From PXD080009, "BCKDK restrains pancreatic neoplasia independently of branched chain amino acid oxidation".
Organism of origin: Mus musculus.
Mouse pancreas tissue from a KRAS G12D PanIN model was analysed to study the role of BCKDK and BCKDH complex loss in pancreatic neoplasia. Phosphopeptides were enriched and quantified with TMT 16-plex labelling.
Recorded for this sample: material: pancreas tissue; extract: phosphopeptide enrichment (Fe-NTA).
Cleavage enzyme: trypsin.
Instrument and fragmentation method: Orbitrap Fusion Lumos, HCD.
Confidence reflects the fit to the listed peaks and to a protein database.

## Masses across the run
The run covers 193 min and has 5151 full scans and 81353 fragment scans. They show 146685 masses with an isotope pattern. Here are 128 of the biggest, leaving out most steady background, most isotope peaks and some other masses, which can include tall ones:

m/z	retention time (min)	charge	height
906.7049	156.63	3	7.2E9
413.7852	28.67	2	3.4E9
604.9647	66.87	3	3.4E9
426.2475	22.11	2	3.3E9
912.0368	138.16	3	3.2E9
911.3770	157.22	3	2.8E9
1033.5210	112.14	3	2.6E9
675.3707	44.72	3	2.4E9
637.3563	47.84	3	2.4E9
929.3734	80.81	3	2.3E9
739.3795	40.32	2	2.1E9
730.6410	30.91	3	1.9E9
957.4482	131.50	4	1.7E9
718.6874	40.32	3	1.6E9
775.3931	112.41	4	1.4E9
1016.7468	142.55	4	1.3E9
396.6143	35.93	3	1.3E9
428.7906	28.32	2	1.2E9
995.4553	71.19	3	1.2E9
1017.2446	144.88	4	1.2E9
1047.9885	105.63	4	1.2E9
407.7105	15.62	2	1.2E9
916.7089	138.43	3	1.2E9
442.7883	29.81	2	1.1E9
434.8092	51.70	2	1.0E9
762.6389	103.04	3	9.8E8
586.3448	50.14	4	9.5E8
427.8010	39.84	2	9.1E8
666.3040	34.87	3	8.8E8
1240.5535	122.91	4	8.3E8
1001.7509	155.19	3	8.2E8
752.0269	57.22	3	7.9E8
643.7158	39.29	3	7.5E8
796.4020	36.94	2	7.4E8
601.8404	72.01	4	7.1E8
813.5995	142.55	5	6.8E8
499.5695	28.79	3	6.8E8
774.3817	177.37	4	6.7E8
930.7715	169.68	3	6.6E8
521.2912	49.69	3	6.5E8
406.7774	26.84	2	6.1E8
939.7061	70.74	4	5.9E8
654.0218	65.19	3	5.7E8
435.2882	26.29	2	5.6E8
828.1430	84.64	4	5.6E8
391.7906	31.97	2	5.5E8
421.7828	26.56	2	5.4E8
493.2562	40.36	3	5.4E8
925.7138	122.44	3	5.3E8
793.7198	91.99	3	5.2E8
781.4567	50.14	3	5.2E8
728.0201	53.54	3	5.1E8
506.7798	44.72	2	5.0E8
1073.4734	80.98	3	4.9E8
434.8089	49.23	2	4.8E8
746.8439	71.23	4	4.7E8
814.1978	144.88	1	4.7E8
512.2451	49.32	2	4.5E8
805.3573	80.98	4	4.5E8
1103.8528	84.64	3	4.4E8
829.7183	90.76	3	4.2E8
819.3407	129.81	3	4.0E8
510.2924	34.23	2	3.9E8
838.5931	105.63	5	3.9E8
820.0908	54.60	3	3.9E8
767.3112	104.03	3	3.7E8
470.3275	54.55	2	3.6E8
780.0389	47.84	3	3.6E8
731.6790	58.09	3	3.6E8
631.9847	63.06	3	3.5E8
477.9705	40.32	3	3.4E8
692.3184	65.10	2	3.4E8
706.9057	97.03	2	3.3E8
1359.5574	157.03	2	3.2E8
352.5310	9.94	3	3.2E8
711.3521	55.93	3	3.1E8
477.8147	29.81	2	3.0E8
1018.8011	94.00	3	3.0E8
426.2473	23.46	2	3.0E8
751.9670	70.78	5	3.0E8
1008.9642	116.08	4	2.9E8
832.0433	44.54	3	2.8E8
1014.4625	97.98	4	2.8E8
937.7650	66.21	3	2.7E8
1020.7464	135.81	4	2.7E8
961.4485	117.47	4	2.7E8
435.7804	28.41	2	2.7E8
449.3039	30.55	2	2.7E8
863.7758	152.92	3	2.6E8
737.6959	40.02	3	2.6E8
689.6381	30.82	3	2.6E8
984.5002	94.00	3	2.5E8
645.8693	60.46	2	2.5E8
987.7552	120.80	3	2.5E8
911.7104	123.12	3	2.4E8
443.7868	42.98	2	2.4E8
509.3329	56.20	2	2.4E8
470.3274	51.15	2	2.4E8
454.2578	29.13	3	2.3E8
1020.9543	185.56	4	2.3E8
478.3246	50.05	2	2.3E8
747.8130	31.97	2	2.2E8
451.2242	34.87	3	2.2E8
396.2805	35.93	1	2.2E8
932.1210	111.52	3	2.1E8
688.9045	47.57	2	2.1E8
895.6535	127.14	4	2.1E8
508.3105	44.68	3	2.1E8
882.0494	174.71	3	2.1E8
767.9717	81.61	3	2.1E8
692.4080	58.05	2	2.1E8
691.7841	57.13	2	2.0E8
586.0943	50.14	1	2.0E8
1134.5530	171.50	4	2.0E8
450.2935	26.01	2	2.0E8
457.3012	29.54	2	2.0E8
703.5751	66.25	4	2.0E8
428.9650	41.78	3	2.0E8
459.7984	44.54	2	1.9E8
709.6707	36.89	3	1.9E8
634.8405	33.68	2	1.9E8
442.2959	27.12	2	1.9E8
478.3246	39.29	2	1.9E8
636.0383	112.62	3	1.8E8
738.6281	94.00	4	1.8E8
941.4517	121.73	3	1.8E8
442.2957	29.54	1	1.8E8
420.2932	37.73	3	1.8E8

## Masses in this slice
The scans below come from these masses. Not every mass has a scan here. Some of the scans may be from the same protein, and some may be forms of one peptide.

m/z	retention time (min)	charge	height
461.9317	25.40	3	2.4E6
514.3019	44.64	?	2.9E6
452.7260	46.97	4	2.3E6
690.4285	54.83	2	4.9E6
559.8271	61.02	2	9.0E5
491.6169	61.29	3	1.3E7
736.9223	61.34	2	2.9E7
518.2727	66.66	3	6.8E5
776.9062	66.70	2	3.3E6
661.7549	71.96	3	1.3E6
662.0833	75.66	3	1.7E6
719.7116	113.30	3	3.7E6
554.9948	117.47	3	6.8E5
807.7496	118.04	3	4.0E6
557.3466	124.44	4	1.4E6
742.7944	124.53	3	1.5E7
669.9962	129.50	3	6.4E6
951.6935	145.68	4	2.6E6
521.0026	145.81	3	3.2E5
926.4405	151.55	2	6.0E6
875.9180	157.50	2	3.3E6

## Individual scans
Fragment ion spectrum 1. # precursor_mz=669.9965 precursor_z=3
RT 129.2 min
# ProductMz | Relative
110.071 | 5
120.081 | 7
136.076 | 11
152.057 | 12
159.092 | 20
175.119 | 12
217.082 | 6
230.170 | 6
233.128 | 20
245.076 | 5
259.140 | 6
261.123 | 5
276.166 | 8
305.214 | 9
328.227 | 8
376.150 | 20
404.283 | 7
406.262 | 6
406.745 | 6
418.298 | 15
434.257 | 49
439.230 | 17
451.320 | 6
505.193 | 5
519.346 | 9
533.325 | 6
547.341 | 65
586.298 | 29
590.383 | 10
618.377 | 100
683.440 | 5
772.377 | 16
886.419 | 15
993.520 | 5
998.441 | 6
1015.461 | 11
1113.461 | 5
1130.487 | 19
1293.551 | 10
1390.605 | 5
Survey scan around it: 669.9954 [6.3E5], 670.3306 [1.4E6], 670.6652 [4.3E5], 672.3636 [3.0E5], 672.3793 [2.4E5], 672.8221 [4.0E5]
Peak annotations: 618.377 = b3; 547.341 = b2; 434.257 = b1; 586.298 = y4; 159.092 = imm. W; 376.150 = internal PYD; 233.128 = internal PY-CO; 1130.487 = y8; 439.230 = y3; 772.377 = y5; 886.419 = y6; 175.119 = y1; 1015.461 = y7; 136.076 = imm. Y; 1293.551 = y9; 590.383 = a3; 305.214 = intact tag; 519.346 = a2; 276.166 = y2; 120.081 = imm. F; 998.441 = y7-NH3; 406.262 = a1; 217.082 = internal DE-CO; 259.140 = y2-NH3; 245.076 = internal DE; 1390.605 = y10; 993.520 = b6; 1113.461 = y8-NH3; 505.193 = internal PYDE; 261.123 = internal PY
Assignment: [TMTpro]-ELAPYDENWFYTR
Match confidence: confident
Source protein: Small ribosomal subunit protein eS19 (Rps19, Q9CZX8)

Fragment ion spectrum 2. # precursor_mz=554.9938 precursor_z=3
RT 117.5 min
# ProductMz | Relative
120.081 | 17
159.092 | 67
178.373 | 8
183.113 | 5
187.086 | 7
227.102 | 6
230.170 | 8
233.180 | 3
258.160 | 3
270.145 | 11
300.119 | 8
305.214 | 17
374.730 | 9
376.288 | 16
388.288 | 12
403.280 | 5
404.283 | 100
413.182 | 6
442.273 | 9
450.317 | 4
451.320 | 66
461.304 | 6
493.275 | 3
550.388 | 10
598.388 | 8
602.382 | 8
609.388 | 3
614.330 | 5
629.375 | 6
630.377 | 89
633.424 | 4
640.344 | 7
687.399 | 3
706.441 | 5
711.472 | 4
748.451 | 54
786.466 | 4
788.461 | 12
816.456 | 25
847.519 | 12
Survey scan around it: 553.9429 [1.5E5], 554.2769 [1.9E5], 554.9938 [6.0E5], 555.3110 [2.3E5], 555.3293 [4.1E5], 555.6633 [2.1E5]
Peak annotations: 404.283 = b1; 630.377 = b3; 159.092 = imm. W; 451.320 = y1; 748.451 = y4; 816.456 = b4; 305.214 = intact tag; 376.288 = a1; 847.519 = y5; 788.461 = a4; 550.388 = y2; 374.730 = y4(2+); 602.382 = a3; 227.102 = internal PE; 413.182 = internal PEW; 183.113 = internal T[Dehydrated]V; 633.424 = y3
Assignment: [TMTpro]-VPEWVDT[Dehydrated]VK[TMTpro]
Match confidence: fairly confident
Close rivals: [TMTpro]-VPEWVD[Dehydrated]TVK[TMTpro] [doubtful]
Too few site-determining ions to place the modification firmly.
Source protein: Small ribosomal subunit protein eS19 (Rps19, Q9CZX8)

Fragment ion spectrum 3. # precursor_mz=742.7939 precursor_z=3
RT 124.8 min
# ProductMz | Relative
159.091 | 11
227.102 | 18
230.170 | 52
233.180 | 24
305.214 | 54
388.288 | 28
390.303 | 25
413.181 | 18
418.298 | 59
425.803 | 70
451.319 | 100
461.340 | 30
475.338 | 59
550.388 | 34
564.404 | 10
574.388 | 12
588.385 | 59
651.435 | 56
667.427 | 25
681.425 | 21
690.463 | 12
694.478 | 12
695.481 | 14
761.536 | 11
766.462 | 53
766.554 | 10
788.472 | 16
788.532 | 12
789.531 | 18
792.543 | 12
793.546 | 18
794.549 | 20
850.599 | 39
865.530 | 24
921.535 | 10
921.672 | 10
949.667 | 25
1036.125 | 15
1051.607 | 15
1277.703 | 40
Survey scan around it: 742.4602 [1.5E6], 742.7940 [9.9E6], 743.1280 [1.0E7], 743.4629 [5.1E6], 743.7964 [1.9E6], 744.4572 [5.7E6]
Peak annotations: 451.319 = y1; 425.803 = b2(2+); 418.298 = b1; 588.385 = b5(2+); 475.338 = b3(2+); 651.435 = y3; 305.214 = intact tag; 766.462 = y4; 1277.703 = y8; 850.599 = b2; 550.388 = y2; 390.303 = a1; 949.667 = b3; 865.530 = y5; 681.425 = b6(2+); 413.181 = internal PEW; 227.102 = internal PE; 788.472 = b8(2+); 1051.607 = y6; 159.091 = imm. W; 921.672 = a3
Assignment: [TMTpro]-LK[TMTpro]VPEWVDTVK[TMTpro]
Match confidence: confident
Source protein: Small ribosomal subunit protein eS19 (Rps19, Q9CZX8)

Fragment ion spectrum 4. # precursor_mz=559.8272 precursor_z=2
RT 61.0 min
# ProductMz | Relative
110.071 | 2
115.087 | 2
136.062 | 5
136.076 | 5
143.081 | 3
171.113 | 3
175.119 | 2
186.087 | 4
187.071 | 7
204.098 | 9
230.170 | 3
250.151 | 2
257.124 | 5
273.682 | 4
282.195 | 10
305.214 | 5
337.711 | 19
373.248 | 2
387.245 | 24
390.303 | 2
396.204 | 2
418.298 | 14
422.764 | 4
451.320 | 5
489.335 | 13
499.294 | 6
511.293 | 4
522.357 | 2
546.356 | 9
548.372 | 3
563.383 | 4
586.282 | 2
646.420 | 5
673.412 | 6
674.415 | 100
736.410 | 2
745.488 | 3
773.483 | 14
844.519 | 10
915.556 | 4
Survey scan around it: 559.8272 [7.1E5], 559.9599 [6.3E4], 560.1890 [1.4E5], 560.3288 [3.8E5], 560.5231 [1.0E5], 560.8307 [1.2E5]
Peak annotations: 674.415 = b4; 418.298 = b1; 773.483 = b5; 489.335 = b2; 844.519 = b6; 546.356 = b3; 204.098 = y2; 187.071 = y2-NH3; 646.420 = a4; 257.124 = y3-H2O; 305.214 = intact tag; 186.087 = y2-H2O; 915.556 = b7; 143.081 = internal AA; 171.113 = internal VA; 745.488 = a5; 115.087 = internal AA-CO; 390.303 = a1
Assignment: [TMTpro]-IAGQVAAAN
Match confidence: confident
Source protein: Small ribosomal subunit protein eS19 (Rps19, Q9CZX8)

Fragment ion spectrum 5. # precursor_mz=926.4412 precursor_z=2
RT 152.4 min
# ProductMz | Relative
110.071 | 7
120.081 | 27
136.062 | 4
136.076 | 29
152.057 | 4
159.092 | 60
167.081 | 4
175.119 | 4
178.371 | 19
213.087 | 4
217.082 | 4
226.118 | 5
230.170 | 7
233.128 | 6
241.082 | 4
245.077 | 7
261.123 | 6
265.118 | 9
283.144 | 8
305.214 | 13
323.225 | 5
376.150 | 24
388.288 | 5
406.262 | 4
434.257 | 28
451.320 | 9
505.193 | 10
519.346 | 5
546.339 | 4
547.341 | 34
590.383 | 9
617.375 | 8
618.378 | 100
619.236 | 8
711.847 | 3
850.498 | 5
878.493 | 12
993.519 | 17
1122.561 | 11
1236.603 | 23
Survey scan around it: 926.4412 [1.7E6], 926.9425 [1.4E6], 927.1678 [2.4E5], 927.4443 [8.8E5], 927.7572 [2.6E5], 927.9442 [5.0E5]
Compared with scan 1, the neutral mass is about 156.10 Da lighter. Recurring here: scan 1's b1, b2, b3 and b6.
Peak annotations: 618.378 = b3; 159.092 = imm. W; 547.341 = b2; 136.076 = imm. Y; 434.257 = b1; 120.081 = imm. F; 376.150 = internal PYD; 1236.603 = b8; 993.519 = b6; 305.214 = intact tag; 878.493 = b5; 1122.561 = b7; 505.193 = internal PYDE; 265.118 = y2-H2O; 590.383 = a3; 619.236 = internal PYDEN; 245.077 = internal DE; 233.128 = internal PY-CO; 261.123 = internal PY; 850.498 = a5; 519.346 = a2; 406.262 = a1; 217.082 = internal DE-CO
Assignment: [TMTpro]-ELAPYDENWFYT
Match confidence: confident
Source protein: Small ribosomal subunit protein eS19 (Rps19, Q9CZX8)

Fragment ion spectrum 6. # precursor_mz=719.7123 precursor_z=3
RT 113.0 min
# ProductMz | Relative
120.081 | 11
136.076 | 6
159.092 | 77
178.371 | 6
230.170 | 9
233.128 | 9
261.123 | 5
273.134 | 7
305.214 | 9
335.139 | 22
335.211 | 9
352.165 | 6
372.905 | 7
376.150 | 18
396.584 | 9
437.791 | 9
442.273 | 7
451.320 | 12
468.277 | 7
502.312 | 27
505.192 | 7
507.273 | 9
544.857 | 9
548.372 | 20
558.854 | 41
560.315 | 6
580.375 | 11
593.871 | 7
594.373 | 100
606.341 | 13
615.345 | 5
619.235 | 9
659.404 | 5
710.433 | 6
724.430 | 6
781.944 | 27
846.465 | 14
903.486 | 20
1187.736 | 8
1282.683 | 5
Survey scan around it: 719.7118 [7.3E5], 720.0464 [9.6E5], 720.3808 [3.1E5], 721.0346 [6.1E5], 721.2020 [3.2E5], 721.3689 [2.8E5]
Peak annotations: 594.373 = b5(2+); 159.092 = imm. W; 558.854 = b4(2+); 781.944 = b8(2+); 502.312 = b3(2+); 903.486 = b10(2+); 376.150 = internal PYD; 846.465 = b9(2+); 120.081 = imm. F; 437.791 = b2(2+); 619.235 = internal PYDEN; 233.128 = internal PY-CO; 305.214 = intact tag; 1187.736 = b5; 442.273 = b1; 505.192 = internal PYDE; 724.430 = b7(2+); 136.076 = imm. Y; 352.165 = y2; 261.123 = internal PY
Assignment: [TMTpro]-HK[TMTpro]ELAPYDENWF
Match confidence: confident
Source protein: Small ribosomal subunit protein eS19 (Rps19, Q9CZX8)

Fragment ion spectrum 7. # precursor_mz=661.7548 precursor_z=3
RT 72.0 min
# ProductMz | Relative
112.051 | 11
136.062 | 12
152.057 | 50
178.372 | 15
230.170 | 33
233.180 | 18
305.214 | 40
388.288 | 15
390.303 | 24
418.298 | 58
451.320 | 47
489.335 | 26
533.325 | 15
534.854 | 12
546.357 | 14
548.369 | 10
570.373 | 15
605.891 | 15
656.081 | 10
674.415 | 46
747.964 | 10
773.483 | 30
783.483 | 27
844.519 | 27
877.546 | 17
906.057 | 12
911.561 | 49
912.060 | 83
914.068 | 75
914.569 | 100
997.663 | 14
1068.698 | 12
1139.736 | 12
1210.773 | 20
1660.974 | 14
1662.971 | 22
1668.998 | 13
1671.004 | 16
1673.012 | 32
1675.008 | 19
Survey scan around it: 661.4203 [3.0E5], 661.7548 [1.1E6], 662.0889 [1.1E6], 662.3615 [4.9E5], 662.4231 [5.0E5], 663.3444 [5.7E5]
Against scan 4, this peptide measures about 864.60 Da heavier. Recurring here: scan 4's b1, b2, b3, b4, b5 and b6. Shifted by that mass: scan 4's y2 to 1068.698 (y4 here).
Peak annotations: 418.298 = b1; 451.320 = y1; 674.415 = b4; 305.214 = intact tag; 773.483 = b5; 783.483 = y10(2+); 844.519 = b6; 489.335 = b2; 390.303 = a1; 1210.773 = y6; 605.891 = y6(2+); 570.373 = y5(2+); 997.663 = y3; 546.357 = b3; 534.854 = y4(2+); 1068.698 = y4; 1139.736 = y5; 747.964 = y9(2+); 656.081 = precursor-NH3(3+)
Assignment: [TMTpro]-IAGQVAAANK[TMTpro]K[TMTpro]
Match confidence: confident
Source protein: Small ribosomal subunit protein eS19 (Rps19, Q9CZX8)

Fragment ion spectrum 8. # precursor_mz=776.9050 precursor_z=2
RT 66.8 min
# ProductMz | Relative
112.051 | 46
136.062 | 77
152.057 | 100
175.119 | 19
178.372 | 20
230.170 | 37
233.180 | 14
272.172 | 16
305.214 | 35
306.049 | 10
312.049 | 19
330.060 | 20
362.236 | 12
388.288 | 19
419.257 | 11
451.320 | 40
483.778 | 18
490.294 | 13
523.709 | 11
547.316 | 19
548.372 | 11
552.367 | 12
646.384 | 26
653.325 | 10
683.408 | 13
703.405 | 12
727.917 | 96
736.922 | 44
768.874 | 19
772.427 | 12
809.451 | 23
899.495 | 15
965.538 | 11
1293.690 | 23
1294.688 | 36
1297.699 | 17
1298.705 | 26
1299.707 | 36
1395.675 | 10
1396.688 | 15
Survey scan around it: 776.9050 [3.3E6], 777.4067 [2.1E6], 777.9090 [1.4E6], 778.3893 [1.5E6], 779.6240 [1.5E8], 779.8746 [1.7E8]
Peak annotations: 727.917 = precursor-H3PO4(2+); 451.320 = y1; 305.214 = intact tag; 646.384 = b5; 809.451 = y5-H3PO4; 547.316 = b4; 683.408 = y3; 490.294 = b3; 772.427 = b7-H3PO4; 552.367 = y2; 362.236 = b1; 703.405 = b6; 965.538 = y7-H3PO4; 419.257 = b2
Assignment: [TMTpro]-GGAGVGS[Phospho]MTK[TMTpro]
Match confidence: confident
Source protein: Small ribosomal subunit protein eS19 (Rps19, Q9CZX8)

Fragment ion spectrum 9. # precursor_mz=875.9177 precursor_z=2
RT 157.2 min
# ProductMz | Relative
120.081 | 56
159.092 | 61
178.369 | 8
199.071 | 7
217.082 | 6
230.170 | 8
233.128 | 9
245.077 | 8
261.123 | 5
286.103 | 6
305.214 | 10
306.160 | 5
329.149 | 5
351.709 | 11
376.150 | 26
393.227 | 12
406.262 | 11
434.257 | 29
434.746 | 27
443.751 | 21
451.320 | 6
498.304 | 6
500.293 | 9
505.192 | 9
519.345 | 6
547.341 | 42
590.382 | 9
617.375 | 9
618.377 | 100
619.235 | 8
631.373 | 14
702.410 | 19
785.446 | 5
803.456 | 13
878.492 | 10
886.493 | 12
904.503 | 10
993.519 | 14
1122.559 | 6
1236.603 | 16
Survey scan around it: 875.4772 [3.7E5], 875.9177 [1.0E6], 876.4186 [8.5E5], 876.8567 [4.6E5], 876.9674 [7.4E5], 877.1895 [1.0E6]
Against scan 5, this peptide measures about 101.05 Da lighter. Shared peaks include that scan's b1, b2, b3, b5, b6, b7 and b8.
Peak annotations: 618.377 = b3; 159.092 = imm. W; 120.081 = imm. F; 547.341 = b2; 434.257 = b1; 376.150 = internal PYD; 1236.603 = b8; 993.519 = b6; 406.262 = a1; 878.492 = b5; 305.214 = intact tag; 233.128 = internal PY-CO; 590.382 = a3; 505.192 = internal PYDE; 245.077 = internal DE; 619.235 = internal PYDEN; 217.082 = internal DE-CO; 519.345 = a2; 1122.559 = b7; 261.123 = internal PY; 329.149 = y2
Assignment: [TMTpro]-ELAPYDENWFY
Match confidence: confident
Source protein: Small ribosomal subunit protein eS19 (Rps19, Q9CZX8)

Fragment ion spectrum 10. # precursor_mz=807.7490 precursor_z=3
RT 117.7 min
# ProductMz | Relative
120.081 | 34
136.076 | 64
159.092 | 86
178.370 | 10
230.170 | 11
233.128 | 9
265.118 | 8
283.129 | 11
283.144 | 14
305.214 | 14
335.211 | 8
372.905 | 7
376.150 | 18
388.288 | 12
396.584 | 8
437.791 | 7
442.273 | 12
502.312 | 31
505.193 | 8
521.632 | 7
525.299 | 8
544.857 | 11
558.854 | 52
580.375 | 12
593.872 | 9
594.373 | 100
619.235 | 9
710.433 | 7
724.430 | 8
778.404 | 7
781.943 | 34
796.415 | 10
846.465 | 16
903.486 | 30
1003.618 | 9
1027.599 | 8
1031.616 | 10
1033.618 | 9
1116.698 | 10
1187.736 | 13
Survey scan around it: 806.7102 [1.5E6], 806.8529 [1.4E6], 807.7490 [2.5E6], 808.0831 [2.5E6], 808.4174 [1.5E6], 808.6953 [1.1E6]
Relative to scan 6, this peptide measures about 264.11 Da heavier. The peaks in common include scan 6's b3(2+), b4(2+), b5, b5(2+), b7(2+), b8(2+), b9(2+) and b10(2+).
Peak annotations: 594.373 = b5(2+); 159.092 = imm. W; 136.076 = imm. Y; 558.854 = b4(2+); 120.081 = imm. F; 781.943 = b8(2+); 502.312 = b3(2+); 903.486 = b10(2+); 376.150 = internal PYD; 846.465 = b9(2+); 305.214 = intact tag; 1187.736 = b5; 442.273 = b1; 283.129 = y2; 1116.698 = b4; 619.235 = internal PYDEN; 1003.618 = b3; 505.193 = internal PYDE; 265.118 = y2-H2O; 724.430 = b7(2+); 437.791 = b2(2+)
Assignment: [TMTpro]-HK[TMTpro]ELAPYDENWFYT
Match confidence: confident
Source protein: Small ribosomal subunit protein eS19 (Rps19, Q9CZX8)

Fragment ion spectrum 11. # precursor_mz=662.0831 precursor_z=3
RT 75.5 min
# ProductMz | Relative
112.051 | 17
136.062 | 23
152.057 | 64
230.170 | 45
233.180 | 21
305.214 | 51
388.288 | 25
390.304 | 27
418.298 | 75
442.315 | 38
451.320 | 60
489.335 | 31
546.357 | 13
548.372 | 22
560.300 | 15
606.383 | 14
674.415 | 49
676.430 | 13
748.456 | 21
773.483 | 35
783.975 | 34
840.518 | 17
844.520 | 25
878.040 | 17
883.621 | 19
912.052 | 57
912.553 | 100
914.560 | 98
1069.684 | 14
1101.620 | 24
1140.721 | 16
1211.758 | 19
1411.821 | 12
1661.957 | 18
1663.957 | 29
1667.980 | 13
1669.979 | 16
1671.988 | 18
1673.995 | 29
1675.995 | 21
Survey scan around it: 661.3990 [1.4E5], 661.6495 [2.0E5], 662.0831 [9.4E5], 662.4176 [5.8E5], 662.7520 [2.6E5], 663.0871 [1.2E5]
Relative to scan 7, the neutral mass is about 0.98 Da heavier. Recurring here: scan 7's b1, b2, b3, b4, b5, b6 and y1. Shifted by that mass, divided by the ion's charge: scan 7's y4 to 1069.684, y5 to 1140.721, y6 to 1211.758, y6(2+) to 606.383, y9(2+) to 748.456.
Peak annotations: 418.298 = b1; 451.320 = y1; 305.214 = intact tag; 674.415 = b4; 442.315 = y2(2+); 773.483 = b5; 783.975 = y10(2+); 489.335 = b2; 390.304 = a1; 844.520 = b6; 1101.620 = b9; 748.456 = y9(2+); 1211.758 = y6; 883.621 = y2; 1140.721 = y5; 1069.684 = y4; 606.383 = y6(2+); 546.357 = b3
Assignment: [TMTpro]-IAGQVAAAN[Deamidated]K[TMTpro]K[TMTpro]
Match confidence: confident
Source protein: Small ribosomal subunit protein eS19 (Rps19, Q9CZX8)

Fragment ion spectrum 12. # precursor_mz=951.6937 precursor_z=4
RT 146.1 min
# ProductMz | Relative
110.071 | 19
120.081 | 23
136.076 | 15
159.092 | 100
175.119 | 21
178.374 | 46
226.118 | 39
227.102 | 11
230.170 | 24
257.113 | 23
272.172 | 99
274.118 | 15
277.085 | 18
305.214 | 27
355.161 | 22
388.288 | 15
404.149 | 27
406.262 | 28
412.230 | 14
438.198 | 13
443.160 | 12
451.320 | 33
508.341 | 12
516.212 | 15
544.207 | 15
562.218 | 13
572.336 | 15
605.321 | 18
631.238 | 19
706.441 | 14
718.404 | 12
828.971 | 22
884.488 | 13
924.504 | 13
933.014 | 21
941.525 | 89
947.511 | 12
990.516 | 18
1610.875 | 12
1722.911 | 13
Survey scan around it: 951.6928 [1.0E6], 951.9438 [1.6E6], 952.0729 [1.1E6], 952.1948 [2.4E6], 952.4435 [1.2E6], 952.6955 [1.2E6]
Peak annotations: -
Assignment: not identified

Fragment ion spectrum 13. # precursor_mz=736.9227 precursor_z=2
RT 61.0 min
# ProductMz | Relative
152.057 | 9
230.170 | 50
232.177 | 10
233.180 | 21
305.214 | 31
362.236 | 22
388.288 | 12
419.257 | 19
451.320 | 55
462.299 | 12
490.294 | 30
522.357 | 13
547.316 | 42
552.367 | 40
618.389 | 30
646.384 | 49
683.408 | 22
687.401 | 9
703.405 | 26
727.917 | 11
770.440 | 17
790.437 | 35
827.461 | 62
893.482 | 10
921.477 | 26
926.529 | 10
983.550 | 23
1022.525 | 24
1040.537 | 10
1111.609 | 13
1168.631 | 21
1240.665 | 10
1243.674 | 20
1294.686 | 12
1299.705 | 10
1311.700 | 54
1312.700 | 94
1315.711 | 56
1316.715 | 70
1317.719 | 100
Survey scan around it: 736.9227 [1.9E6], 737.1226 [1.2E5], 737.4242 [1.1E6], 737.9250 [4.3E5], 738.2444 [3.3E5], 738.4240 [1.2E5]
Relative to scan 8, this peptide measures about 79.96 Da lighter. The peaks in common include scan 8's b2, b3, b4, b5, b6, y1, y2 and y3.
Peak annotations: 827.461 = y5; 451.320 = y1; 646.384 = b5; 547.316 = b4; 552.367 = y2; 790.437 = b7; 305.214 = intact tag; 618.389 = a5; 490.294 = b3; 703.405 = b6; 921.477 = b8; 1022.525 = b9; 983.550 = y7; 683.408 = y3; 362.236 = b1; 419.257 = b2; 770.440 = y4; 1111.609 = y9; 462.299 = a3; 727.917 = precursor-H2O(2+); 893.482 = a8; 926.529 = y6
Assignment: [TMTpro]-GGAGVGSMTK[TMTpro]
Match confidence: confident
Source protein: Small ribosomal subunit protein eS19 (Rps19, Q9CZX8)

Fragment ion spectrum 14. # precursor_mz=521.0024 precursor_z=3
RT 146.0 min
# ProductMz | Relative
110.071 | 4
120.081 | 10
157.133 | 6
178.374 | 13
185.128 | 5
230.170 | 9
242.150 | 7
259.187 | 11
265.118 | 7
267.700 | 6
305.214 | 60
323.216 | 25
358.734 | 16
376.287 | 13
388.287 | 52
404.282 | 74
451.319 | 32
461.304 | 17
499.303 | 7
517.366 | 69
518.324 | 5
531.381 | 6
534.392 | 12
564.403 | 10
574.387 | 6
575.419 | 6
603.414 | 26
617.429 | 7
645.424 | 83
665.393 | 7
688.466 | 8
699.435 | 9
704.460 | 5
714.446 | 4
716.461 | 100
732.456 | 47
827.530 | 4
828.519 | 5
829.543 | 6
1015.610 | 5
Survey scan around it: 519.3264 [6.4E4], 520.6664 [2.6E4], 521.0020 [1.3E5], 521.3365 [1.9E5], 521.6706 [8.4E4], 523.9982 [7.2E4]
Peak annotations: 716.461 = b4; 645.424 = b3; 404.282 = b1; 517.366 = b2; 305.214 = intact tag; 732.456 = y4; 451.319 = y1; 603.414 = y3-H2O; 376.287 = a1; 564.403 = y2; 699.435 = b4-NH3; 688.466 = a4; 242.150 = internal LQ; 617.429 = a3; 157.133 = internal AL-CO; 829.543 = b5; 828.519 = y5-NH3; 185.128 = internal AL; 714.446 = y4-H2O; 827.530 = y5-H2O
Assignment: [TMTpro]-VLQALE[Dehydrated]GLK[TMTpro]
Match confidence: tentative
Source protein: Small ribosomal subunit protein eS19 (Rps19, Q9CZX8), if the peptide is right

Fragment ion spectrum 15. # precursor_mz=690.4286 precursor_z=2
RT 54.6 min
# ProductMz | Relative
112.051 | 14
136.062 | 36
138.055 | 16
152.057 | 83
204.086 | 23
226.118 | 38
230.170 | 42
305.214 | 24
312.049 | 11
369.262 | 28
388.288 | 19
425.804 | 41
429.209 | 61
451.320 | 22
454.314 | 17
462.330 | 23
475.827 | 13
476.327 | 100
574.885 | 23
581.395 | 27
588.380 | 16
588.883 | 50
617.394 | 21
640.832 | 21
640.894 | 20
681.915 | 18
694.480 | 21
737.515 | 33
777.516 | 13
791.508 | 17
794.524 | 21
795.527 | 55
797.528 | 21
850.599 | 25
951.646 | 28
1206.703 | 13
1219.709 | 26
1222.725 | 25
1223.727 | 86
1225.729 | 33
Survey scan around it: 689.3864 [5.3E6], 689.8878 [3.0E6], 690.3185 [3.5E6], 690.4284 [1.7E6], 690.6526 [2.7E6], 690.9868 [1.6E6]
Peak annotations: 429.209 = y4; 588.883 = b5(2+); 737.515 = b1; 951.646 = b3; 850.599 = b2; 305.214 = intact tag; 617.394 = b6(2+); 681.915 = precursor-NH3(2+)
Assignment: [TMTpro]-K[TMTpro]LTPQGQ
Match confidence: fairly confident
Source protein: Small ribosomal subunit protein eS19 (Rps19, Q9CZX8)

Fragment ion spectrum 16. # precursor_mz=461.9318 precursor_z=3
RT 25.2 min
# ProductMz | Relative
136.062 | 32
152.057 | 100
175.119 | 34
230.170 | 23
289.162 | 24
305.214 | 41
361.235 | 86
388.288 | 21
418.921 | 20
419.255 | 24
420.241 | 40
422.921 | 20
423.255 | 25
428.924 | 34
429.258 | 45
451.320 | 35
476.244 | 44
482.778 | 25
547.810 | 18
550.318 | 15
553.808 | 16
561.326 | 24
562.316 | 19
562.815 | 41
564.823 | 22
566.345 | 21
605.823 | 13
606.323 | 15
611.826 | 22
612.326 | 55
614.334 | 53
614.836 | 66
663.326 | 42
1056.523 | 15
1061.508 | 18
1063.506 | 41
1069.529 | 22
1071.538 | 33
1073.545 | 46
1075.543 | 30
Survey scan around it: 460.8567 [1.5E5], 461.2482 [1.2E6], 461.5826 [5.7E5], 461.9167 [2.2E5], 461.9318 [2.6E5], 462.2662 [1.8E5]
Peak annotations: 361.235 = y4(2+); 663.326 = b3; 305.214 = intact tag; 420.241 = b1; 451.320 = y1; 482.778 = y6(2+)
Assignment: [TMTpro]-DQDGGRK[TMTpro]
Match confidence: doubtful
Source protein: Small ribosomal subunit protein eS19 (Rps19, Q9CZX8), if the peptide is right

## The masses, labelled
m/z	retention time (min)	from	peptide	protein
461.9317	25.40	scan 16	[TMTpro]-DQDGGRK[TMTpro] (only a guess)	Rps19, if the peptide is right
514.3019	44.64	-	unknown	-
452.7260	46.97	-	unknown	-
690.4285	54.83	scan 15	[TMTpro]-K[TMTpro]LTPQGQ	Rps19
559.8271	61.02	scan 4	[TMTpro]-IAGQVAAAN	Rps19
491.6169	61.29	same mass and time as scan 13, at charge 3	[TMTpro]-GGAGVGSMTK[TMTpro]	Rps19
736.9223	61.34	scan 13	[TMTpro]-GGAGVGSMTK[TMTpro]	Rps19
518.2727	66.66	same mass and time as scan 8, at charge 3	[TMTpro]-GGAGVGS[Phospho]MTK[TMTpro]	Rps19
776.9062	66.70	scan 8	[TMTpro]-GGAGVGS[Phospho]MTK[TMTpro]	Rps19
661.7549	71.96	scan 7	[TMTpro]-IAGQVAAANK[TMTpro]K[TMTpro]	Rps19
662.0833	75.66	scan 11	[TMTpro]-IAGQVAAAN[Deamidated]K[TMTpro]K[TMTpro]	Rps19
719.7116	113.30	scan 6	[TMTpro]-HK[TMTpro]ELAPYDENWF	Rps19
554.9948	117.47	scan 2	[TMTpro]-VPEWVDT[Dehydrated]VK[TMTpro] (site uncertain)	Rps19
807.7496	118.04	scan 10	[TMTpro]-HK[TMTpro]ELAPYDENWFYT	Rps19
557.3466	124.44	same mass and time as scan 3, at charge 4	[TMTpro]-LK[TMTpro]VPEWVDTVK[TMTpro]	Rps19
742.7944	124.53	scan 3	[TMTpro]-LK[TMTpro]VPEWVDTVK[TMTpro]	Rps19
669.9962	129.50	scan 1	[TMTpro]-ELAPYDENWFYTR	Rps19
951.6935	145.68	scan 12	unknown	-
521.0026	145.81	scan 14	[TMTpro]-VLQALE[Dehydrated]GLK[TMTpro] (only a guess)	Rps19, if the peptide is right
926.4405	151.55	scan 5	[TMTpro]-ELAPYDENWFYT	Rps19
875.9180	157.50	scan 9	[TMTpro]-ELAPYDENWFY	Rps19

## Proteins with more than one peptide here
- Scans 1, 2, 3, 4, 5, 6, 7, 8, 9, 10, 11, 13 and 15: 11 peptides of Small ribosomal subunit protein eS19 (Rps19, Q9CZX8). These scans cover residues 28-38, 42-56, 68-77, 122-128 and 134-144 of its 145 residues. Scans 14 and 16 may belong here too.